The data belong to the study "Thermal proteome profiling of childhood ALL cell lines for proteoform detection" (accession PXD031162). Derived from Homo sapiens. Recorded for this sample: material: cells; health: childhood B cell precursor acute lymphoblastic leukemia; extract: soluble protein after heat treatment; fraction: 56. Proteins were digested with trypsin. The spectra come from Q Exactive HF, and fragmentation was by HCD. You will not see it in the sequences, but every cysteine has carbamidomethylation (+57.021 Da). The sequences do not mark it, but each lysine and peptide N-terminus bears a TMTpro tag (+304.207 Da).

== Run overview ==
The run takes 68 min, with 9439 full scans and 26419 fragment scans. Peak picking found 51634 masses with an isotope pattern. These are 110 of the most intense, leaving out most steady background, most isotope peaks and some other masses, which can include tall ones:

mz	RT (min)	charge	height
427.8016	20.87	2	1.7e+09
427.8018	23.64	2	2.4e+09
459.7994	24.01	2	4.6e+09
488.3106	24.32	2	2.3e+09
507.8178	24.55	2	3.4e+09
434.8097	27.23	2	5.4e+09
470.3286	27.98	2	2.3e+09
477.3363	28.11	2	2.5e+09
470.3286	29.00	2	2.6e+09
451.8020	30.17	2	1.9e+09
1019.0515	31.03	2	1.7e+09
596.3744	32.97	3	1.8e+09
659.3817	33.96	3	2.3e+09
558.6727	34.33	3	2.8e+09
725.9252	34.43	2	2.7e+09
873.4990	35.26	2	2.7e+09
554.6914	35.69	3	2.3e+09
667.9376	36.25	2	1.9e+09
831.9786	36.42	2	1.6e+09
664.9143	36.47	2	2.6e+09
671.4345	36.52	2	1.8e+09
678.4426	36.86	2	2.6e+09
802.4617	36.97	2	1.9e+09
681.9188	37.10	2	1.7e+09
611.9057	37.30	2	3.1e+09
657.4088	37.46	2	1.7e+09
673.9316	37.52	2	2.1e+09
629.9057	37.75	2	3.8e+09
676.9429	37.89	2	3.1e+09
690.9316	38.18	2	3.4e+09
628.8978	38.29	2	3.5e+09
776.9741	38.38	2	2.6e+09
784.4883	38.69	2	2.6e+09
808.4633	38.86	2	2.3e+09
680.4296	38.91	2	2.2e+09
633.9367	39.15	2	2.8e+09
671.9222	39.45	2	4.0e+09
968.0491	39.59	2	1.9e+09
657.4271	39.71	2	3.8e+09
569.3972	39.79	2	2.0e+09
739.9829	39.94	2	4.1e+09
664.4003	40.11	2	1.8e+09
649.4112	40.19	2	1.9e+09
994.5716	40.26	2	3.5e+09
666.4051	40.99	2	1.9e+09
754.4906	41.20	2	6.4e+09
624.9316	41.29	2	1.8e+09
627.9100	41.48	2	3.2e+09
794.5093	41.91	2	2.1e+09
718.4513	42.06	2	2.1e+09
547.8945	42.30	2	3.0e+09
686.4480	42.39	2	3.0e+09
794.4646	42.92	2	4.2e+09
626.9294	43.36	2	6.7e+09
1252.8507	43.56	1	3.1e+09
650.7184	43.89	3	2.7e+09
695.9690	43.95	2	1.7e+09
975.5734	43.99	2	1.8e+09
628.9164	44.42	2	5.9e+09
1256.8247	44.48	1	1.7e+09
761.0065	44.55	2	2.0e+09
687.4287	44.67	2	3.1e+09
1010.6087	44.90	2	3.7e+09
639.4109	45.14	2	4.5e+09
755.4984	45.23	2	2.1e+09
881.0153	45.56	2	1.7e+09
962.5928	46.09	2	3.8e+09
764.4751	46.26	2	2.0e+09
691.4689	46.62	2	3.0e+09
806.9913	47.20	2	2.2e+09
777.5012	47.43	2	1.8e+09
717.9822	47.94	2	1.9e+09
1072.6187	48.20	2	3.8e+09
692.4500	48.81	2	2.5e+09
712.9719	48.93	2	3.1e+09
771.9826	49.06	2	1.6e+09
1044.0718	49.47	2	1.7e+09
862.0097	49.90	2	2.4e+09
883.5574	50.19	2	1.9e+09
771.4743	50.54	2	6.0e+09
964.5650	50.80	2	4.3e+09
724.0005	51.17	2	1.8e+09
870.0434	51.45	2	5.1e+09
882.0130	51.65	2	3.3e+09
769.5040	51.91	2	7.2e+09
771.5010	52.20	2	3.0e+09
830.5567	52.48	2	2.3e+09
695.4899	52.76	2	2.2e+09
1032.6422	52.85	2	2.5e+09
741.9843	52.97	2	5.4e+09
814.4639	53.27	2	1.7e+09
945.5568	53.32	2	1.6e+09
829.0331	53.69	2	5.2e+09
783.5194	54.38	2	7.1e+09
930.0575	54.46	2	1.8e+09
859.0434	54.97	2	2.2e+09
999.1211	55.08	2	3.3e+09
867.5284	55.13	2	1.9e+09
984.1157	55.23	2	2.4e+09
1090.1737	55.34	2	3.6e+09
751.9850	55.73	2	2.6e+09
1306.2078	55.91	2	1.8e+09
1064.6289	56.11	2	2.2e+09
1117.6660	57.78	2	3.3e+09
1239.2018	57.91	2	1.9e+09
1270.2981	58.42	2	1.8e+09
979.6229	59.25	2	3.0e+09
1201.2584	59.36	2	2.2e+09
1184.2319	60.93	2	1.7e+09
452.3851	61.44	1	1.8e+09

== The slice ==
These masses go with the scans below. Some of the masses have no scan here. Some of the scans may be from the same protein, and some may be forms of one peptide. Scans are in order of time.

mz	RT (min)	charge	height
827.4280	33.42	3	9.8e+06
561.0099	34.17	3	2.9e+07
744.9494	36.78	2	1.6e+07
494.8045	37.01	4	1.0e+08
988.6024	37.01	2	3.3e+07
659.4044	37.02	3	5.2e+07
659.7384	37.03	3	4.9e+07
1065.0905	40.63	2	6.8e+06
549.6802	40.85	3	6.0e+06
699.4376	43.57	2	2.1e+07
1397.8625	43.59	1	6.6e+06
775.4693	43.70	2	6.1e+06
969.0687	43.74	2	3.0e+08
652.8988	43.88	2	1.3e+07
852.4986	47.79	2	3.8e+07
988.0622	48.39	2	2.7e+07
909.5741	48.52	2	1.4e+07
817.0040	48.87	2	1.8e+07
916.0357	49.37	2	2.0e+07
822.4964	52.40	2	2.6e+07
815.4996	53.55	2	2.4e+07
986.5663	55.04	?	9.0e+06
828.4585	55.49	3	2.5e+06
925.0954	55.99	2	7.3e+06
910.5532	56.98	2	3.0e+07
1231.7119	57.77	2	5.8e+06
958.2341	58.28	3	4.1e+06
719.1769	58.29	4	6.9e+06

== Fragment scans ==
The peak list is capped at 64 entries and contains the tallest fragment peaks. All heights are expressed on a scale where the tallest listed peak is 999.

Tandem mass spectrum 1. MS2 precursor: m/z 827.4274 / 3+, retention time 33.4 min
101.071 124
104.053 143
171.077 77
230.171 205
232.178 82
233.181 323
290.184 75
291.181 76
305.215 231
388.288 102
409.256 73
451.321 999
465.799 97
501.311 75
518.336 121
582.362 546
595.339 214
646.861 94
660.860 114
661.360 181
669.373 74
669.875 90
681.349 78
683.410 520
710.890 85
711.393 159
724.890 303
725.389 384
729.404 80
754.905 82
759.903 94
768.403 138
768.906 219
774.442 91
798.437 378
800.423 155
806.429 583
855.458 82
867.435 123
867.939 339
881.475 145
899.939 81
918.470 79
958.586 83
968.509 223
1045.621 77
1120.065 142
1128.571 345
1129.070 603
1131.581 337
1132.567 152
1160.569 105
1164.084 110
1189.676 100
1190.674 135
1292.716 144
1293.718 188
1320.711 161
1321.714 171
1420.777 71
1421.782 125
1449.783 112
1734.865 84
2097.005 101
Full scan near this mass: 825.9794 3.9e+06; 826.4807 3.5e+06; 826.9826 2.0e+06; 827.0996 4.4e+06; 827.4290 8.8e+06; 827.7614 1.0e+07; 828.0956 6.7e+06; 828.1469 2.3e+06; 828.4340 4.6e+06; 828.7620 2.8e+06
Interpreted peaks: 451.321 is y1+, 582.362 is y2+, 683.410 is y3+, 798.437 is y4+, 1160.569 is y7+, 518.336 is b2+, 958.586 is b6+, 1045.621 is b7+, 1189.676 is b9+, 595.339 is b9++, 1320.711 is b10+, 660.860 is b10++, 724.890 is b11++, 768.403 is b12++, 881.475 is y5-CH4SO+, 968.509 is y6-CH4SO+, 501.311 is b2-NH3+, 729.404 is b4-NH3+, 1292.716 is a10+, 101.071 is Imm-Q, 104.053 is Imm-M, 305.215 is cleaved tag, 661.360 is b10++ isotope, 725.389 is b11++ isotope, 768.906 is b12++ isotope, 1190.674 is b9+ isotope, 1293.718 is a10+ isotope, 1321.714 is b10+ isotope
Matches:
1) GRPMVISSGMQSM(+15.99)DTMK, 99%
Protein: N-acetylneuraminate-9-phosphate synthase (NANS, Q9NR45)

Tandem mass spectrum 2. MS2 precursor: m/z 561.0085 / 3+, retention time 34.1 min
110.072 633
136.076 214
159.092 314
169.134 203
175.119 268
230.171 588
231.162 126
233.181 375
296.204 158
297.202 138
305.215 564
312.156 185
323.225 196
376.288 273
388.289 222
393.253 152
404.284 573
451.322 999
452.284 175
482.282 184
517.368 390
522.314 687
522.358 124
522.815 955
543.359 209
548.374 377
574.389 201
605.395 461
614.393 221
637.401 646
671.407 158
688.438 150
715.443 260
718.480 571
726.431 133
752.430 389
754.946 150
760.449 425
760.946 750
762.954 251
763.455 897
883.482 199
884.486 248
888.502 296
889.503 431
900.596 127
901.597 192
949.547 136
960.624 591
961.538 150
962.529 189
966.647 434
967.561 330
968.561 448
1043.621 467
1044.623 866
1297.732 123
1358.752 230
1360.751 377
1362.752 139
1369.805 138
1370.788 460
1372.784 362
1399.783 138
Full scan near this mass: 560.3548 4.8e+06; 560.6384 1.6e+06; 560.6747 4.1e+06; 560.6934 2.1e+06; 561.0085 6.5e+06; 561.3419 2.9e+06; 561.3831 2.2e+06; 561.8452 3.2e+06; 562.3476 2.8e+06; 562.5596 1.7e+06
Interpreted peaks: 451.322 is y1+, 637.401 is y2+, 752.430 is y3+, 231.162 is b1++, 1043.621 is b7+, 522.314 is b7++, 543.359 is b2-NH3+, 614.393 is b3-NH3+, 715.443 is b4-NH3+, 159.092 is Imm-W, 305.215 is cleaved tag, 522.815 is b7++ isotope, 1044.623 is b7+ isotope
Matches:
1) RVATPVDWK with an M+1 precursor, 95%
Protein: Peroxiredoxin-6 (PRDX6, P30041)

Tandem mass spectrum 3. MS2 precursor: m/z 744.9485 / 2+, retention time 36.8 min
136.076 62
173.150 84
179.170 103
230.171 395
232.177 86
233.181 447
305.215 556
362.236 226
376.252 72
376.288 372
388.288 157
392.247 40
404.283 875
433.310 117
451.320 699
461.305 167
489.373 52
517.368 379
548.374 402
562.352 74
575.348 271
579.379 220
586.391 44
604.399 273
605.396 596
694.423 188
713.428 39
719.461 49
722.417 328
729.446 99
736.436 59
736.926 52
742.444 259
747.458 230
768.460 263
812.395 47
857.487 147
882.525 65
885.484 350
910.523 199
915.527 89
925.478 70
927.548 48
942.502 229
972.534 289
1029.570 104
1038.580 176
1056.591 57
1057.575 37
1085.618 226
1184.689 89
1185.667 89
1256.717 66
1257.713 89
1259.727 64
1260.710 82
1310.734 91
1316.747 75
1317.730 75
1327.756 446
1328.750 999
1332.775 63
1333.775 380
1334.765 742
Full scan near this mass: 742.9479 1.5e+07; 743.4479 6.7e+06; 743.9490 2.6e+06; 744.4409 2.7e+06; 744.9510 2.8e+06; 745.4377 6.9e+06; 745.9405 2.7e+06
Interpreted peaks: 451.320 is y1+, 579.379 is y2+, 742.444 is y3+, 972.534 is y5+, 1085.618 is y6+, 404.283 is b1+, 517.368 is b2+, 604.399 is b3+, 747.458 is b4+, 910.523 is b5+, 1038.580 is b6+, 433.310 is y1-H2O+, 562.352 is y2-NH3+, 586.391 is b3-H2O+, 729.446 is b4-H2O+, 376.288 is a1+, 489.373 is a2+, 719.461 is a4+, 882.525 is a5+, 736.436 is prec-NH3++, 136.076 is Imm-Y, 305.215 is cleaved tag
Matches:
1) VISE(+14.02)YQK, 90%
Protein: N-acetylneuraminate-9-phosphate synthase (NANS, Q9NR45)

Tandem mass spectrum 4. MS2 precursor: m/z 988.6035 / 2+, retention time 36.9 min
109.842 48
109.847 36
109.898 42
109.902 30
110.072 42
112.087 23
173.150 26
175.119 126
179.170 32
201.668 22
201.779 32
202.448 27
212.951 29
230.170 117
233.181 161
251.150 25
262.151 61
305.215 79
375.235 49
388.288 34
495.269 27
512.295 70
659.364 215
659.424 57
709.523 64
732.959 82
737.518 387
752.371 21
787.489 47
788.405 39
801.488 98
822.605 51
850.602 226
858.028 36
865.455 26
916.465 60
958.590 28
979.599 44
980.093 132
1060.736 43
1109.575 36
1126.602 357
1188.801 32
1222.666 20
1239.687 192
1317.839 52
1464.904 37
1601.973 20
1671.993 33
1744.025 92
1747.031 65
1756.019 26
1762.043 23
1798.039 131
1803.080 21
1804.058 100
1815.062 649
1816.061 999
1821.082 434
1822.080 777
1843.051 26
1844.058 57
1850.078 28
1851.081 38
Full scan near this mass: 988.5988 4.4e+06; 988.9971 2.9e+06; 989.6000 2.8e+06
Interpreted peaks: 175.119 is y1+, 262.151 is y2+, 375.235 is y3+, 512.295 is y4+, 659.364 is y5+, 788.405 is y6+, 916.465 is y7+, 1126.602 is y9+, 1239.687 is y10+, 737.518 is b1+, 850.602 is b2+, 1060.736 is b4+, 1188.801 is b5+, 1317.839 is b6+, 659.424 is b6++, 1464.904 is b7+, 732.959 is b7++, 1601.973 is b8+, 801.488 is b8++, 858.028 is b9++, 495.269 is y4-NH3+, 1109.575 is y9-NH3+, 1222.666 is y10-NH3+, 709.523 is a1+, 822.605 is a2+, 979.599 is prec-H2O++, 980.093 is prec-NH3++, 752.371 is int(PIQEFH), 110.072 is Imm-H, 112.087 is Imm-R-NH3, 305.215 is cleaved tag
Matches:
1) KLPIQEFHLSR, 99%
Protein: Flap endonuclease 1 (FEN1, P39748)

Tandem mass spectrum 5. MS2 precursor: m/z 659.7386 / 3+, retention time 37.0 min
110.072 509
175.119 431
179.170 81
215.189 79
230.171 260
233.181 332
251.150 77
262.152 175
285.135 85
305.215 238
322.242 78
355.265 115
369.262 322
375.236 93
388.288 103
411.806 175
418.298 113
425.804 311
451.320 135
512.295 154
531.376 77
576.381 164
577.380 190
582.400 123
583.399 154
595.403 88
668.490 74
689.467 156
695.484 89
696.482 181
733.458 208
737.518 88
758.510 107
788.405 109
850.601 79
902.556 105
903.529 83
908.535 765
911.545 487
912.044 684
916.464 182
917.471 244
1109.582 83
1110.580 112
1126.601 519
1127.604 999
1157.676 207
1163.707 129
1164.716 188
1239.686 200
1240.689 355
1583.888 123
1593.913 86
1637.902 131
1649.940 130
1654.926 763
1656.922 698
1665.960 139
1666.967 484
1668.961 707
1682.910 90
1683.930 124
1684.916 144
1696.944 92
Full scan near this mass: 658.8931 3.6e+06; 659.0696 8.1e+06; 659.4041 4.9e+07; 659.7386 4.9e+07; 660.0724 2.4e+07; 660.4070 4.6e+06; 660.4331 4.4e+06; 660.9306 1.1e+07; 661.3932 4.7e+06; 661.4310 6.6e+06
Interpreted peaks: 175.119 is y1+, 262.152 is y2+, 375.236 is y3+, 512.295 is y4+, 788.405 is y6+, 916.464 is y7+, 1126.601 is y9+, 1239.686 is y10+, 737.518 is b1+, 369.262 is b1++, 850.601 is b2+, 425.804 is b2++, 1109.582 is y9-NH3+, 110.072 is Imm-H, 305.215 is cleaved tag, 917.471 is y7+ isotope, 1110.580 is y9-NH3+ isotope, 1127.604 is y9+ isotope, 1240.689 is y10+ isotope
Matches:
1) KLPIQEFHLSR with an M+1 precursor, 99%
Protein: Flap endonuclease 1 (FEN1, P39748)

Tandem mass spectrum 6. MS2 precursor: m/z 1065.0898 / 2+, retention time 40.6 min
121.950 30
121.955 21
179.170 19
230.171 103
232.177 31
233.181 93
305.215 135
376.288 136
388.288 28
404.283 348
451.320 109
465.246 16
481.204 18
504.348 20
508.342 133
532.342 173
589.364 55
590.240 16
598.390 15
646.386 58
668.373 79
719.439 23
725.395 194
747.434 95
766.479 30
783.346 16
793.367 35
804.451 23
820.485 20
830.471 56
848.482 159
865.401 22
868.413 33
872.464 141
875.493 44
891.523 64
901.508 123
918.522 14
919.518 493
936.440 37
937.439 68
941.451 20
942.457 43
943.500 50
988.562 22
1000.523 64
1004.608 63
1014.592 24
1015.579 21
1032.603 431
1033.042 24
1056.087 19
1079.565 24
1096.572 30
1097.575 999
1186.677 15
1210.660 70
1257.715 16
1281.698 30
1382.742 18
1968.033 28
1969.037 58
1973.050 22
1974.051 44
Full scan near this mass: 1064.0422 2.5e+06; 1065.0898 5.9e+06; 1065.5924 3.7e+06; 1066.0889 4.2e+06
Interpreted peaks: 451.320 is y1+, 508.342 is y2+, 668.373 is y3+, 725.395 is y4+, 872.464 is y5+, 943.500 is y6+, 1000.523 is y7+, 1097.575 is y8+, 1210.660 is y9+, 1281.698 is y10+, 1382.742 is y11+, 404.283 is b1+, 532.342 is b2+, 589.364 is b3+, 646.386 is b4+, 747.434 is b5+, 848.482 is b6+, 919.518 is b7+, 1032.603 is b8+, 1186.677 is b10+, 1257.715 is b11+, 830.471 is b6-H2O+, 901.508 is b7-H2O+, 1014.592 is b8-H2O+, 1015.579 is b8-NH3+, 376.288 is a1+, 504.348 is a2+, 719.439 is a5+, 820.485 is a6+, 891.523 is a7+, 1004.608 is a8+, 1056.087 is prec-H2O++, 590.240 is int(PGAFGC), 305.215 is cleaved tag
Matches:
1) VQGGTTAIPGAFGCGK, 99%
Protein: V-type proton ATPase catalytic subunit A (ATP6V1A, P38606)

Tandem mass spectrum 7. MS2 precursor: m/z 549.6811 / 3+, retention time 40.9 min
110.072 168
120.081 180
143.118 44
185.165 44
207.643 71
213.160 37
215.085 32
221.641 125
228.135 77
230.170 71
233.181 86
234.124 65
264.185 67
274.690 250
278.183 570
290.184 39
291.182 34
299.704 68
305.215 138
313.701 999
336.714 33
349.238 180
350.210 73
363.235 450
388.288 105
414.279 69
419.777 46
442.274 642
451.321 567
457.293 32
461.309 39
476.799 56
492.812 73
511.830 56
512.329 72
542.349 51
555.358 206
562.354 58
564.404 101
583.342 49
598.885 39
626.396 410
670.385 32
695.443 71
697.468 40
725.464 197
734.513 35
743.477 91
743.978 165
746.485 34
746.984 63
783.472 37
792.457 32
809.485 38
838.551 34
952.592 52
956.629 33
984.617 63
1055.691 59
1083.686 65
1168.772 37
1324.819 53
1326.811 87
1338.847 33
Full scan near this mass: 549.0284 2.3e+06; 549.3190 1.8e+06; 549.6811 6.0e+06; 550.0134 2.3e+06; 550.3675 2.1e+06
Interpreted peaks: 451.321 is y1+, 274.690 is y2++, 695.443 is y3+, 809.485 is y4+, 442.274 is b1+, 221.641 is b1++, 555.358 is b2+, 278.183 is b2++, 626.396 is b3+, 313.701 is b3++, 725.464 is b4+, 363.235 is b4++, 838.551 is b5+, 419.777 is b5++, 952.592 is b6+, 476.799 is b6++, 792.457 is y4-NH3+, 414.279 is a1+, 697.468 is a4+, 185.165 is int(VL-CO), 213.160 is int(VL), 228.135 is int(LN), 110.072 is Imm-H, 120.081 is Imm-F, 305.215 is cleaved tag
Matches:
1) HLAVLNFPK, 99%
Protein: Origin recognition complex subunit 5 (ORC5, O43913)

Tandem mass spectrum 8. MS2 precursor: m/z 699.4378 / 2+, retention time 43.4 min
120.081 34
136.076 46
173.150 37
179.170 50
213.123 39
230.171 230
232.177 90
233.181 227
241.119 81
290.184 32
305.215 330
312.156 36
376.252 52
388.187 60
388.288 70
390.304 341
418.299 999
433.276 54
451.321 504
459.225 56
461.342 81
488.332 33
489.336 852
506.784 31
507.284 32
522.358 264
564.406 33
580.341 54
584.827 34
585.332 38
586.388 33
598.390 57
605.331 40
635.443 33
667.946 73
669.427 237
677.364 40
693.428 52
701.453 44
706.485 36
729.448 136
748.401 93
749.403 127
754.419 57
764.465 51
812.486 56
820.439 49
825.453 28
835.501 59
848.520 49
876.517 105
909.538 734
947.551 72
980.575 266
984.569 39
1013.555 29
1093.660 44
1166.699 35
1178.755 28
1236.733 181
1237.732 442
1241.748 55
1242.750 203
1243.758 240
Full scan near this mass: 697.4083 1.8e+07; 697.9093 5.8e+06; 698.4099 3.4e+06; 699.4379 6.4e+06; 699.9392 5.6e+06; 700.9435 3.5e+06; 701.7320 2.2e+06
Interpreted peaks: 451.321 is y1+, 522.358 is y2+, 669.427 is y3+, 812.486 is y4+, 909.538 is y5+, 980.575 is y6+, 418.299 is b1+, 489.336 is b2+, 586.388 is b3+, 729.448 is b4+, 876.517 is b5+, 947.551 is b6+, 390.304 is a1+, 461.342 is a2+, 701.453 is a4+, 848.520 is a5+, 213.123 is int(PE(+14.02)-CO), 241.119 is int(PE(+14.02)), 312.156 is int(APE(+14.02)), 388.187 is int(PE(+14.02)F), 459.225 is int(APE(+14.02)F), 120.081 is Imm-F, 305.215 is cleaved tag
Matches:
1) LAPE(+14.02)FAK, 90%
Protein: Peroxiredoxin-6 (PRDX6, P30041)

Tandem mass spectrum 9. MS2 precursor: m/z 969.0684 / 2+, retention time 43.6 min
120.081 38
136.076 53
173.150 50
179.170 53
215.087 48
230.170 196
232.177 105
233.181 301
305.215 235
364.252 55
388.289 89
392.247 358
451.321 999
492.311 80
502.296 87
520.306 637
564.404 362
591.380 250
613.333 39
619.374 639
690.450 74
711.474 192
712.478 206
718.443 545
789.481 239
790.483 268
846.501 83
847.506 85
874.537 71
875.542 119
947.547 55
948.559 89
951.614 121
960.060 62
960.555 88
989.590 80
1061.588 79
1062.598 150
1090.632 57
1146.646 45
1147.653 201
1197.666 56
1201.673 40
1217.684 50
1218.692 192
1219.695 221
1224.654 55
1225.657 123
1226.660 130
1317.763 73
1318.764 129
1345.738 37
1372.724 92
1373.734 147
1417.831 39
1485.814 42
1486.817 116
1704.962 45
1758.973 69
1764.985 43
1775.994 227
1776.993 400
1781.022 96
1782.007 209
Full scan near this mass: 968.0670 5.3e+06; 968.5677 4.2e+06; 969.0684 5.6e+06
Interpreted peaks: no ion series assigned
Matches: unidentified
A peptide near this m/z would explain some peaks: SQVVAGTNYFIK (2+, m/z 968.06): 451.321 is y1+, 520.306 is b2+, 564.404 is y2+, 619.374 is b3+, 711.474 is y3+, 718.443 is b4+, 789.481 is b5+, 846.501 is b6+, 874.537 is y4+, 947.547 is b7+, 1061.588 is b8+, 1146.646 is y7+, 1217.684 is y8+, 1224.654 is b9+

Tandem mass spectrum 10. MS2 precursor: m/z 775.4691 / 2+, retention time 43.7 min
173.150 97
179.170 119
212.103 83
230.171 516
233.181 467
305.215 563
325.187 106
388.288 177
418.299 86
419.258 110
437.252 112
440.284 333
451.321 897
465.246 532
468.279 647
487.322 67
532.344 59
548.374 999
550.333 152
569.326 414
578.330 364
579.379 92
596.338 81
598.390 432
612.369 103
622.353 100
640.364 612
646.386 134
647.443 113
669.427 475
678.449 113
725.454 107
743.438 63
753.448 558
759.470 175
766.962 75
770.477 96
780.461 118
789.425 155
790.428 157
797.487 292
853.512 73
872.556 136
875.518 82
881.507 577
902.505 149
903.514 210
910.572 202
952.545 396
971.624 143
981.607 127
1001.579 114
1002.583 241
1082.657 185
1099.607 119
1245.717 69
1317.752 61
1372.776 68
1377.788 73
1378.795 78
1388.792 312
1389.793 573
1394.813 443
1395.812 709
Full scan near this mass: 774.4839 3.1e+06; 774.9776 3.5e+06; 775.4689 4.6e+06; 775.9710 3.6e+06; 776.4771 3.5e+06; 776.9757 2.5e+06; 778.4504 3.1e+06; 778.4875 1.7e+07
Interpreted peaks: 451.321 is y1+, 598.390 is y2+, 669.427 is y3+, 797.487 is y4+, 910.572 is y5+, 981.607 is y6+, 1082.657 is y7+, 468.279 is b1+, 569.326 is b2+, 640.364 is b3+, 753.448 is b4+, 881.507 is b5+, 952.545 is b6+, 1099.607 is b7+, 780.461 is y4-NH3+, 622.353 is b3-H2O+, 440.284 is a1+, 612.369 is a3+, 725.454 is a4+, 853.512 is a5+, 305.215 is cleaved tag
Matches:
1) YTALQAFK, 99%
Protein: E3 ubiquitin-protein ligase UBR2 (UBR2, Q8IWV8)

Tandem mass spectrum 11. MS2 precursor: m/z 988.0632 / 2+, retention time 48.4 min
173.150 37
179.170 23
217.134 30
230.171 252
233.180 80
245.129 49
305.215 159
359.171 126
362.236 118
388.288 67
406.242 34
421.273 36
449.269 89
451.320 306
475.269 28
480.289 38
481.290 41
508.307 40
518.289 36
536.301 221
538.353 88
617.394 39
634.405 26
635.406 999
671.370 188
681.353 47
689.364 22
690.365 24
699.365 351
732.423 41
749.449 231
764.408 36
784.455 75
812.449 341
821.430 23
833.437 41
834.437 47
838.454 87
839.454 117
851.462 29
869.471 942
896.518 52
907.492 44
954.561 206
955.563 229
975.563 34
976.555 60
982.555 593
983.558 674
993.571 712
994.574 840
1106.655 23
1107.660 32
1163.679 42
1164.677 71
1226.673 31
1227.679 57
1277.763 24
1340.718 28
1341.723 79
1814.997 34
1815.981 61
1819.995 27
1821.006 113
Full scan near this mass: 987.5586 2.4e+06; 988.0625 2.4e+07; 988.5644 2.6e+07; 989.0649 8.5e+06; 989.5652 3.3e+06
Interpreted peaks: 451.320 is y1+, 538.353 is y2+, 635.406 is y3+, 749.449 is y4+, 896.518 is y5+, 993.571 is y6+, 1106.655 is y7+, 1163.679 is y8+, 362.236 is b1+, 449.269 is b2+, 536.301 is b3+, 699.365 is b4+, 812.449 is b5+, 869.471 is b6+, 982.555 is b7+, 1226.673 is b9+, 1340.718 is b10+, 617.394 is y3-H2O+, 732.423 is y4-NH3+, 975.563 is y6-H2O+, 518.289 is b3-H2O+, 681.353 is b4-H2O+, 851.462 is b6-H2O+, 421.273 is a2+, 508.307 is a3+, 671.370 is a4+, 784.455 is a5+, 954.561 is a7+, 217.134 is int(PF-CO), 245.129 is int(PF), 359.171 is int(PFN), 305.215 is cleaved tag, 955.563 is a7+ isotope, 983.558 is b7+ isotope, 994.574 is y6+ isotope
Matches:
1) GSSYLGIPFNPSK, 99%
Protein: Geranylgeranyl transferase type-1 subunit beta (PGGT1B, P53609)

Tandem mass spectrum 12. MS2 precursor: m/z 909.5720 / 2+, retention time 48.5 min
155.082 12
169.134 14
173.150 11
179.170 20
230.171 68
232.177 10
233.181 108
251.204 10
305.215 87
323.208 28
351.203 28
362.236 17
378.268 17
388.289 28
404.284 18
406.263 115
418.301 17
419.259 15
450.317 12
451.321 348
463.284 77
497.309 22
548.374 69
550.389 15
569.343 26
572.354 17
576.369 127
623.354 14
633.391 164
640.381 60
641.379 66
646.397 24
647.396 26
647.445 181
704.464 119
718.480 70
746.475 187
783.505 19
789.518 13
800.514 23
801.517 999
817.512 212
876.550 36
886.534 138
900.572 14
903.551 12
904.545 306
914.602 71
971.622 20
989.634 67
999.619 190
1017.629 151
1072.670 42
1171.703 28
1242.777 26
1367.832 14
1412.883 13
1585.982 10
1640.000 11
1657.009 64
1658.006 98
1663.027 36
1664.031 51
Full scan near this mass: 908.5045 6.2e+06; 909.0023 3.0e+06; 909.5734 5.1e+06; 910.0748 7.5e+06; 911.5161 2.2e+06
Interpreted peaks: 451.321 is y1+, 550.389 is y2+, 647.445 is y3+, 704.464 is y4+, 801.517 is y5+, 914.602 is y6+, 1072.670 is y8+, 1242.777 is y10+, 1412.883 is y12+, 406.263 is b1+, 463.284 is b2+, 576.369 is b3+, 633.391 is b4+, 746.475 is b5+, 817.512 is b6+, 904.545 is b7+, 1017.629 is b8+, 1171.703 is b10+, 1367.832 is b12+, 886.534 is b7-H2O+, 999.619 is b8-H2O+, 378.268 is a1+, 548.374 is a3+, 718.480 is a5+, 789.518 is a6+, 876.550 is a7+, 989.634 is a8+, 900.572 is prec-H2O++, 155.082 is int(PG), 351.203 is int(PGPV), 305.215 is cleaved tag
Matches:
1) TGLGLASLPGPVK, 99%
Protein: SURP and G-patch domain-containing protein 1 (SUGP1, Q8IWZ8)

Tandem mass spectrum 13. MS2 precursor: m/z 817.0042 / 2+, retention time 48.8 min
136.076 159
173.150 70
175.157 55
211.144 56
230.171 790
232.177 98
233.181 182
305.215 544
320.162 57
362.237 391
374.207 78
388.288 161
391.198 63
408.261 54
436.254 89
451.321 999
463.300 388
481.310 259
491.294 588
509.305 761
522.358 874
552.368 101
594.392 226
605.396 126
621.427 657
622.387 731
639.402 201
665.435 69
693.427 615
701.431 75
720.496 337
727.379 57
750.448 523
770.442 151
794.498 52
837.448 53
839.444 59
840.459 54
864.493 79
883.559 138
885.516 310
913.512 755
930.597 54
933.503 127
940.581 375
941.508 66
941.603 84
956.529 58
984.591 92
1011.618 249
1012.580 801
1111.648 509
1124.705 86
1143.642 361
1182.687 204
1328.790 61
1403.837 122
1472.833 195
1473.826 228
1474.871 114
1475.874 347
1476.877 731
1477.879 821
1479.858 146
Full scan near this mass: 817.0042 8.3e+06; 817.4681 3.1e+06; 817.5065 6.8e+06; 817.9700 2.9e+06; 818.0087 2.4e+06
Interpreted peaks: 451.321 is y1+, 522.358 is y2+, 621.427 is y3+, 720.496 is y4+, 883.559 is y5+, 940.581 is y6+, 1011.618 is y7+, 1124.705 is y8+, 362.237 is b1+, 509.305 is b2+, 622.387 is b3+, 693.427 is b4+, 750.448 is b5+, 913.512 is b6+, 1012.580 is b7+, 1111.648 is b8+, 1182.687 is b9+, 491.294 is b2-H2O+, 481.310 is a2+, 594.392 is a3+, 665.435 is a4+, 885.516 is a6+, 984.591 is a7+, 320.162 is int(GYV), 391.198 is int(AGYV), 136.076 is Imm-Y, 305.215 is cleaved tag
Matches:
1) GFLAGYVVAK, 99%
Protein: SLC35A4 upstream open reading frame protein (SLC35A4, L0R6Q1)
Probably co-isolated: WPLYMSTK (2+, m/z 817.47): 552.368 is y2+, 639.402 is y3+, 701.431 is b3+, 770.442 is y4+, 864.493 is b4+, 933.503 is y5+, 1143.642 is y7+

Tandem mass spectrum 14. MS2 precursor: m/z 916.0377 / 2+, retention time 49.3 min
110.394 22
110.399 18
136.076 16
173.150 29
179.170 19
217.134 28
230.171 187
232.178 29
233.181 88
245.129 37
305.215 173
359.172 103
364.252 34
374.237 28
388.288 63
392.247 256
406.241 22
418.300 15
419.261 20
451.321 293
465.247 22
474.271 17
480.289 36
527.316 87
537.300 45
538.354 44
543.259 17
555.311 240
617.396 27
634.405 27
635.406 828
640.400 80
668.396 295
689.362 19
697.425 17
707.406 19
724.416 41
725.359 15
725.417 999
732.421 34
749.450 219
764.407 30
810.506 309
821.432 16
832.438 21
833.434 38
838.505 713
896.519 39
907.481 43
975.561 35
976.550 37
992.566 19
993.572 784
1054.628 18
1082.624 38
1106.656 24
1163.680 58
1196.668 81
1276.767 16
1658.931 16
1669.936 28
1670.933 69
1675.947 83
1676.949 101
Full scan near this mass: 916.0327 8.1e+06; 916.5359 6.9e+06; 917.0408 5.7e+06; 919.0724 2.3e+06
Against scan 11, the neutral mass is about 144.05 Da lighter. Shared peaks include scan 11's y1+, y2+, y3+, y4+, y5+, y6+, y7+ and y8+. Shifted by that mass: that scan's b3+ to 392.247 (b1+ here), b4+ to 555.311 (b2+ here), b5+ to 668.396 (b3+ here), b6+ to 725.417 (b4+ here), b7+ to 838.505 (b5+ here).
Interpreted peaks: 451.321 is y1+, 538.354 is y2+, 635.406 is y3+, 749.450 is y4+, 896.519 is y5+, 993.572 is y6+, 1106.656 is y7+, 1163.680 is y8+, 1276.767 is y9+, 392.247 is b1+, 555.311 is b2+, 668.396 is b3+, 725.417 is b4+, 838.505 is b5+, 1082.624 is b7+, 1196.668 is b8+, 617.396 is y3-H2O+, 732.421 is y4-NH3+, 975.561 is y6-H2O+, 976.550 is y6-NH3+, 537.300 is b2-H2O+, 707.406 is b4-H2O+, 364.252 is a1+, 527.316 is a2+, 640.400 is a3+, 697.425 is a4+, 810.506 is a5+, 1054.628 is a7+, 217.134 is int(PF-CO), 245.129 is int(PF), 359.172 is int(PFN), 543.259 is int(PFNPS), 136.076 is Imm-Y, 305.215 is cleaved tag
Matches:
1) SYLGIPFNPSK, 99%
Protein: Geranylgeranyl transferase type-1 subunit beta (PGGT1B, P53609)

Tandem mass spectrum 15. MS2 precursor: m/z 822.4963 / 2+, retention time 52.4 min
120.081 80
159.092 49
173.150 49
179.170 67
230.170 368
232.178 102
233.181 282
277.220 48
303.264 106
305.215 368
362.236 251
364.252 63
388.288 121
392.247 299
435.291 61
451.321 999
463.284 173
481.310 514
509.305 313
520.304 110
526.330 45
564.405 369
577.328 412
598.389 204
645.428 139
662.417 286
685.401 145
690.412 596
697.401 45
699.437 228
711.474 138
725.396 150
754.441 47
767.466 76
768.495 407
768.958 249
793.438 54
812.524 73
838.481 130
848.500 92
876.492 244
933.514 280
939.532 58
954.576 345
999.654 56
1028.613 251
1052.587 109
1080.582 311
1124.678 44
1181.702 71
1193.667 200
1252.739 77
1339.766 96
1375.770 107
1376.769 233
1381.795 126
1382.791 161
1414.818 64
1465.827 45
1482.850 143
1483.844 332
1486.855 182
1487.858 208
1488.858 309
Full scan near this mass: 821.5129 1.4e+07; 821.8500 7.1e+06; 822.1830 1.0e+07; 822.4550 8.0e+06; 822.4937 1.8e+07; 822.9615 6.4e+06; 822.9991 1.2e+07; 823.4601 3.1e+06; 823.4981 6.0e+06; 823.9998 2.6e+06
Interpreted peaks: 451.321 is y1+, 564.405 is y2+, 711.474 is y3+, 768.495 is y4+, 954.576 is y5+, 1124.678 is y7+, 1181.702 is y8+, 1252.739 is y9+, 392.247 is b1+, 463.284 is b2+, 520.304 is b3+, 577.328 is b4+, 690.412 is b5+, 876.492 is b6+, 933.514 is b7+, 1080.582 is b8+, 1193.667 is b9+, 364.252 is a1+, 435.291 is a2+, 662.417 is a5+, 848.500 is a6+, 1052.587 is a8+, 120.081 is Imm-F, 159.092 is Imm-W, 305.215 is cleaved tag
Matches:
1) SAGGIWGFIK, 99%
Protein: Protein PRRC1 (PRRC1, Q96M27)

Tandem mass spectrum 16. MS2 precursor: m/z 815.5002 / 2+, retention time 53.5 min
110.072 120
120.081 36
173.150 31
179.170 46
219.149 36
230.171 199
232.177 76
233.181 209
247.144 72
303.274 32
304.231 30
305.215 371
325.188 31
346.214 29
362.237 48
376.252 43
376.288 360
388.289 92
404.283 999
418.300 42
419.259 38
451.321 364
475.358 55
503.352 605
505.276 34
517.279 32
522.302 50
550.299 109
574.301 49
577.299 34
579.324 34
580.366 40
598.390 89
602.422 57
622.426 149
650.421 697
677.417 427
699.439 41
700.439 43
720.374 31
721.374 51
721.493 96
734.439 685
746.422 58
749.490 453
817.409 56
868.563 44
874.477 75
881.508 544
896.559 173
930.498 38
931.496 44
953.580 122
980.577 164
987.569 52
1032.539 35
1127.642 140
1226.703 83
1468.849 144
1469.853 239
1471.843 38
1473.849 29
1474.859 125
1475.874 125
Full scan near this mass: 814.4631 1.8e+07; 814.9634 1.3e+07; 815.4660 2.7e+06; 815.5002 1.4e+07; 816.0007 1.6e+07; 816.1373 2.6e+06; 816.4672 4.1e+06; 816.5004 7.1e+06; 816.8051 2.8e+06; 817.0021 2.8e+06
Interpreted peaks: no ion series assigned
Matches: not identified

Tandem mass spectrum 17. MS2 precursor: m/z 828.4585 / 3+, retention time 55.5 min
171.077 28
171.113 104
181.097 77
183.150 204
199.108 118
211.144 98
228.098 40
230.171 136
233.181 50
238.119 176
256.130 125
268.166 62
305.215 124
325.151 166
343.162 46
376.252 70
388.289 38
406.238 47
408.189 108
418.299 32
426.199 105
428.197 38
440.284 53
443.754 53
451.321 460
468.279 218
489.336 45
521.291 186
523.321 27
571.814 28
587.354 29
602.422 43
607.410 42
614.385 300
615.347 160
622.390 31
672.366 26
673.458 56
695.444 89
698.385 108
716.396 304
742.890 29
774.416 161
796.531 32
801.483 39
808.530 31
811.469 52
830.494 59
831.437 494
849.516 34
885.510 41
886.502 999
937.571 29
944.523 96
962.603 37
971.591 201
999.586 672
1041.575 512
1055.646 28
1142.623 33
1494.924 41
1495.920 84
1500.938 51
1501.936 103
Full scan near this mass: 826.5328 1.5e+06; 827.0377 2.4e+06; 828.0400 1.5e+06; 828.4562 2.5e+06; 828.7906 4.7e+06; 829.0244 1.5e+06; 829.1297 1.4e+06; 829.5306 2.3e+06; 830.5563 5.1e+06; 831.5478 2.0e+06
Interpreted peaks: 451.321 is y1+, 614.385 is y2+, 774.416 is y3+, 831.437 is y4+, 944.523 is y5+, 1041.575 is y6+, 521.291 is y6++, 1142.623 is y7+, 571.814 is y7++, 742.890 is y11++, 468.279 is b1+, 615.347 is b2+, 716.396 is b3+, 886.502 is b5+, 999.586 is b6+, 698.385 is b3-H2O+, 811.469 is b4-H2O+, 440.284 is a1+, 587.354 is a2+, 971.591 is a6+, 171.113 is int(LG), 181.097 is int(PT-H2O), 183.150 is int(LP-CO), 199.108 is int(PT), 211.144 is int(LP), 238.119 is int(PTG-H2O), 256.130 is int(PTG), 268.166 is int(GLP), 343.162 is int(PTGS), 428.197 is int(PLGC), 305.215 is cleaved tag
Matches:
1) YFTLGLPTGSTPLGCYK, 99%
Protein: Glucosamine-6-phosphate deaminase 1 (GNPDA1, P46926) (or a close relative)

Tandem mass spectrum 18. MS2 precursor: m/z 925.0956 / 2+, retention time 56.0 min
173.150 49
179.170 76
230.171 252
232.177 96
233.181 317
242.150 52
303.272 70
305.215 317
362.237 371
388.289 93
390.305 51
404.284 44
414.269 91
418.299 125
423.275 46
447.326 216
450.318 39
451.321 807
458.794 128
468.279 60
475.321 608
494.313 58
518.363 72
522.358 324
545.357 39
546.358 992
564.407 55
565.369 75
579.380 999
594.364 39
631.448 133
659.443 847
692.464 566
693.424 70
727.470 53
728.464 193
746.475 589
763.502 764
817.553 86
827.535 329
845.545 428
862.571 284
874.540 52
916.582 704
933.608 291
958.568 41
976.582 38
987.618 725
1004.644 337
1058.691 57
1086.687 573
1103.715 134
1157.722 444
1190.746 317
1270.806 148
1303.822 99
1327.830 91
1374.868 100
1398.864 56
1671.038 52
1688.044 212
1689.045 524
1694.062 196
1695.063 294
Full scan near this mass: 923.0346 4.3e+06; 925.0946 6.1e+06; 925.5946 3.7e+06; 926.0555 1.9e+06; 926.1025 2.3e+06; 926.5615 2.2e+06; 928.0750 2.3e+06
Interpreted peaks: 451.321 is y1+, 522.358 is y2+, 579.380 is y3+, 692.464 is y4+, 763.502 is y5+, 862.571 is y6+, 933.608 is y7+, 1004.644 is y8+, 1103.715 is y9+, 1190.746 is y10+, 1303.822 is y11+, 1374.868 is y12+, 362.237 is b1+, 475.321 is b2+, 546.358 is b3+, 659.443 is b4+, 746.475 is b5+, 845.545 is b6+, 916.582 is b7+, 987.618 is b8+, 1086.687 is b9+, 1157.722 is b10+, 1270.806 is b11+, 1327.830 is b12+, 1398.864 is b13+, 458.794 is y7-NH3++, 494.313 is y8-NH3++, 728.464 is b5-H2O+, 827.535 is b6-H2O+, 447.326 is a2+, 518.363 is a3+, 631.448 is a4+, 817.553 is a6+, 1058.691 is a9+, 242.150 is int(VAA), 305.215 is cleaved tag
Matches:
1) GIAISVAAVALGAK, 99%
Protein: N-acetylneuraminate-9-phosphate synthase (NANS, Q9NR45)

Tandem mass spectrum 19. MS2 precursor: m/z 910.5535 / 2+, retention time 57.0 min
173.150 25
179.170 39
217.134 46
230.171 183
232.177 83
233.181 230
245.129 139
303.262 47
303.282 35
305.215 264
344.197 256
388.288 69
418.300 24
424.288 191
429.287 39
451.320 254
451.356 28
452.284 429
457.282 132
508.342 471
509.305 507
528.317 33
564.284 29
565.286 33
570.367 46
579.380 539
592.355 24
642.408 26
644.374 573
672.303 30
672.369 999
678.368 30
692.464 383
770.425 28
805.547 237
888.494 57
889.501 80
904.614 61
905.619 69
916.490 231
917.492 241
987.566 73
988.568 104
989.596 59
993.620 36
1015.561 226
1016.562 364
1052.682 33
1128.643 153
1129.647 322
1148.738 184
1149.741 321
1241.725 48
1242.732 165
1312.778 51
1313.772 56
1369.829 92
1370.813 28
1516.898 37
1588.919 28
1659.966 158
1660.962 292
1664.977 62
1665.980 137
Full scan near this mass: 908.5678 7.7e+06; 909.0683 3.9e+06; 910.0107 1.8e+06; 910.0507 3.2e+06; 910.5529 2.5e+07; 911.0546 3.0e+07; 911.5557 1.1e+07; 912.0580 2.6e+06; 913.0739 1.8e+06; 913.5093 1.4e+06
Interpreted peaks: 451.320 is y1+, 508.342 is y2+, 579.380 is y3+, 692.464 is y4+, 805.547 is y5+, 904.614 is y6+, 1148.738 is y8+, 452.284 is b1+, 509.305 is b2+, 672.369 is b3+, 916.490 is b5+, 1015.561 is b6+, 1128.643 is b7+, 1241.725 is b8+, 424.288 is a1+, 644.374 is a3+, 888.494 is a5+, 987.566 is a6+, 217.134 is int(PF-CO), 245.129 is int(PF), 344.197 is int(PFV), 457.282 is int(PFVI), 570.367 is int(PFVII), 305.215 is cleaved tag, 905.619 is y6+ isotope, 917.492 is b5+ isotope
Matches:
1) FGYPFVIIAGK, 99%
Protein: Probable proline--tRNA ligase, mitochondrial (PARS2, Q7L3T8)

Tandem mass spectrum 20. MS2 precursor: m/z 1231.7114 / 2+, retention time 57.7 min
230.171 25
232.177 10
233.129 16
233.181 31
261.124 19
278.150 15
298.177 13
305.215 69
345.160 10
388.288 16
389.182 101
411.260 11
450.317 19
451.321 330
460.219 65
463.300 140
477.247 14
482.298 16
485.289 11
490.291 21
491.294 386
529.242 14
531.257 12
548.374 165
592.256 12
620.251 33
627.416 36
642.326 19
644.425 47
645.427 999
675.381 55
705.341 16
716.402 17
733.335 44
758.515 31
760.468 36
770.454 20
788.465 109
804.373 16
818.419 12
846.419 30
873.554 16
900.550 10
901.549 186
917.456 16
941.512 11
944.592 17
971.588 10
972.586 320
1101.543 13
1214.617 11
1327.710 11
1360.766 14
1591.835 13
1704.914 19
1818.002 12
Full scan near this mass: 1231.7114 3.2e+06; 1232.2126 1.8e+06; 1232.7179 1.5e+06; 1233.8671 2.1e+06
Interpreted peaks: 451.321 is y1+, 548.374 is y2+, 645.427 is y3+, 758.515 is y4+, 491.294 is b1+, 675.381 is b3+, 788.465 is b4+, 901.549 is b5+, 972.586 is b6+, 1360.766 is b9+, 1591.835 is b11+, 1704.914 is b12+, 1818.002 is b13+, 627.416 is y3-H2O+, 770.454 is b4-H2O+, 463.300 is a1+, 760.468 is a4+, 873.554 is a5+, 944.592 is a6+, 233.129 is int(PY-CO), 261.124 is int(PY), 298.177 is int(PSL), 345.160 is int(ACL), 389.182 is int(PYQ), 411.260 is int(PSLL), 460.219 is int(APYQ), 482.298 is int(PSLLA), 620.251 is int(PYQAC), 733.335 is int(PYQACL), 305.215 is cleaved tag
Matches:
1) WPSLLAPYQACLIPPK, 99%
Protein: Probable proline--tRNA ligase, mitochondrial (PARS2, Q7L3T8)

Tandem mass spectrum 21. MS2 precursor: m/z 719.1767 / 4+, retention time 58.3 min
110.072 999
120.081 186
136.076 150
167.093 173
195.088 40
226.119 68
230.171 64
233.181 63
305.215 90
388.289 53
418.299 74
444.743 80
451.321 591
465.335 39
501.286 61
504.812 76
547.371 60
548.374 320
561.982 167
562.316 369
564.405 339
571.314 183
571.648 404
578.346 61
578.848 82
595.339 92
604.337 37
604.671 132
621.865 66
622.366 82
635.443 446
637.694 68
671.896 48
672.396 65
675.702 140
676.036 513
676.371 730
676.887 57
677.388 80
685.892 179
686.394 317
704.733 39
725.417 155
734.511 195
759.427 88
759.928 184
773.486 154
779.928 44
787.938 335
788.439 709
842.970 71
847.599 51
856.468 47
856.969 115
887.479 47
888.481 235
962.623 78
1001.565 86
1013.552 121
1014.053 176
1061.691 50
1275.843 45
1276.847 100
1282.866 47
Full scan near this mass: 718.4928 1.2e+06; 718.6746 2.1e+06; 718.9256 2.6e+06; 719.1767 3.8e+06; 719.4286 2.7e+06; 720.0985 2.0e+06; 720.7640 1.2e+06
Interpreted peaks: 451.321 is y1+, 564.405 is y2+, 635.443 is y3+, 734.511 is y4+, 847.599 is y5+, 962.623 is y6+, 1061.691 is y7+, 504.812 is b6++, 578.346 is b7++, 621.865 is b8++, 685.892 is b9++, 759.427 is b10++, 787.938 is b11++, 856.468 is b12++, 571.314 is b12+++, 604.337 is b13+++, 675.702 is b15+++, 676.887 is b9-H2O++, 167.093 is int(GH-CO), 195.088 is int(GH), 110.072 is Imm-H, 120.081 is Imm-F, 136.076 is Imm-Y, 305.215 is cleaved tag, 571.648 is b12+++ isotope, 578.848 is b7++ isotope, 604.671 is b13+++ isotope, 622.366 is b8++ isotope, 676.036 is b15+++ isotope, 676.371 is b15+++ 2nd isotope, 677.388 is b9-H2O++ isotope, 686.394 is b9++ isotope, 759.928 is b10++ isotope, 788.439 is b11++ isotope, 856.969 is b12++ isotope
Matches:
1) RSLYALFSQFGHVVDIVALK with an M+2 precursor, 99%
Protein: U2 small nuclear ribonucleoprotein B'' (SNRPB2, P08579)

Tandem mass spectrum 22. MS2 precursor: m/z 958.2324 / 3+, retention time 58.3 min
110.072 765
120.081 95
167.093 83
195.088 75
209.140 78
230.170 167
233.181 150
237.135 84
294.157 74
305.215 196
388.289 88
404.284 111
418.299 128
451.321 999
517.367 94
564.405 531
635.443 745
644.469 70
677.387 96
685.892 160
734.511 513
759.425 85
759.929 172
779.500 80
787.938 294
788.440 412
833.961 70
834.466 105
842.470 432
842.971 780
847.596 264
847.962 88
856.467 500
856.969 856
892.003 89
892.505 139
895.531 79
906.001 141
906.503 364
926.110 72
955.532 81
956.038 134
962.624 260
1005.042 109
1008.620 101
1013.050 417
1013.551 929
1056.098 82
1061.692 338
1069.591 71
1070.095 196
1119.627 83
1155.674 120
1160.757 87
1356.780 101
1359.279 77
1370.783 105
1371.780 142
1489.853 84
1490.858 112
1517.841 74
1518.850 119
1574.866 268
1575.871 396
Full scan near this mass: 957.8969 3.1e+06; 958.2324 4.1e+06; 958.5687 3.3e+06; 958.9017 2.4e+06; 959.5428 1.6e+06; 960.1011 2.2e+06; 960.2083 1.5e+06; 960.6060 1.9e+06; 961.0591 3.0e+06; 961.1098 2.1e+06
Interpreted peaks: 451.321 is y1+, 564.405 is y2+, 635.443 is y3+, 734.511 is y4+, 847.596 is y5+, 962.624 is y6+, 1061.692 is y7+, 1160.757 is y8+, 895.531 is b5+, 1008.620 is b6+, 1370.783 is b9+, 685.892 is b9++, 1517.841 is b10+, 759.425 is b10++, 1574.866 is b11+, 787.938 is b11++, 856.467 is b12++, 906.001 is b13++, 955.532 is b14++, 1013.050 is b15++, 1069.591 is b16++, 847.962 is b12-NH3++, 1489.853 is a10+, 167.093 is int(GH-CO), 195.088 is int(GH), 209.140 is int(HV-CO), 237.135 is int(HV), 294.157 is int(GHV), 110.072 is Imm-H, 120.081 is Imm-F, 305.215 is cleaved tag, 759.929 is b10++ isotope, 788.440 is b11++ isotope, 856.969 is b12++ isotope, 906.503 is b13++ isotope, 956.038 is b14++ isotope, 1013.551 is b15++ isotope, 1070.095 is b16++ isotope, 1371.780 is b9+ isotope, 1490.858 is a10+ isotope, 1518.850 is b10+ isotope, 1575.871 is b11+ isotope
Matches:
1) RSLYALFSQFGHVVDIVALK with an M+1 precursor, 99%
Protein: U2 small nuclear ribonucleoprotein B'' (SNRPB2, P08579)

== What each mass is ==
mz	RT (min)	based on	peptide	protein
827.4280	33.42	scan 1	GRPMVISSGMQSM(+15.99)DTMK	NANS
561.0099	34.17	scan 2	RVATPVDWK with an M+1 precursor	PRDX6
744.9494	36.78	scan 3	VISE(+14.02)YQK	NANS
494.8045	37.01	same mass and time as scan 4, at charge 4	KLPIQEFHLSR	FEN1
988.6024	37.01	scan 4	KLPIQEFHLSR	FEN1
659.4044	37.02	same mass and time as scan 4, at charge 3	KLPIQEFHLSR	FEN1
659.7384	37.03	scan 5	KLPIQEFHLSR with an M+1 precursor	FEN1
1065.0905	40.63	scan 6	VQGGTTAIPGAFGCGK	ATP6V1A
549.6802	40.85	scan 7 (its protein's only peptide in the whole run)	HLAVLNFPK	ORC5 (rests on one peptide)
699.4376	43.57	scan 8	LAPE(+14.02)FAK	PRDX6
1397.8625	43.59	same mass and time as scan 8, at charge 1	LAPE(+14.02)FAK	PRDX6
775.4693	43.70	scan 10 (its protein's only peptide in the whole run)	YTALQAFK	UBR2 (rests on one peptide)
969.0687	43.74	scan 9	unlabelled	-
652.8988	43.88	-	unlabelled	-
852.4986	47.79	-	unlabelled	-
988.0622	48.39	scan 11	GSSYLGIPFNPSK	PGGT1B
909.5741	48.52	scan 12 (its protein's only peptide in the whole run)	TGLGLASLPGPVK	SUGP1 (rests on one peptide)
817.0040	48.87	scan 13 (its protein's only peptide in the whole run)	GFLAGYVVAK	SLC35A4 (rests on one peptide)
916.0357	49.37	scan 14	SYLGIPFNPSK	PGGT1B
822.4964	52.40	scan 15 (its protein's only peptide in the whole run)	SAGGIWGFIK	PRRC1 (rests on one peptide)
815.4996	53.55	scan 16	unlabelled	-
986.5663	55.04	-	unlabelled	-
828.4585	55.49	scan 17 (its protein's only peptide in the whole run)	YFTLGLPTGSTPLGCYK	GNPDA1 (or a close relative) (rests on one peptide)
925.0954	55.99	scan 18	GIAISVAAVALGAK	NANS
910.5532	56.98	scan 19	FGYPFVIIAGK	PARS2
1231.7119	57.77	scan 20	WPSLLAPYQACLIPPK	PARS2
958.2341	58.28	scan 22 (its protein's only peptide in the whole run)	RSLYALFSQFGHVVDIVALK with an M+1 precursor	SNRPB2 (rests on one peptide)
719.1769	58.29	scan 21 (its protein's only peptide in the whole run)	RSLYALFSQFGHVVDIVALK with an M+2 precursor	SNRPB2 (rests on one peptide)

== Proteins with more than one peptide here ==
- Scans 1, 3 and 18: 3 peptides of N-acetylneuraminate-9-phosphate synthase (NANS, Q9NR45). These scans cover residues 150-166, 199-205 and 220-233 of its 359 residues.
- Scans 2 and 8: 2 peptides of Peroxiredoxin-6 (PRDX6, P30041). These scans cover residues 57-63 and 174-182 of its 224 residues.
- Scans 11 and 14: 2 peptides of Geranylgeranyl transferase type-1 subunit beta (PGGT1B, P53609). These scans cover residues 97-109 of its 377 residues.
- Scans 19 and 20: 2 peptides of Probable proline--tRNA ligase, mitochondrial (PARS2, Q7L3T8). These scans cover residues 363-378 and 428-438 of its 475 residues.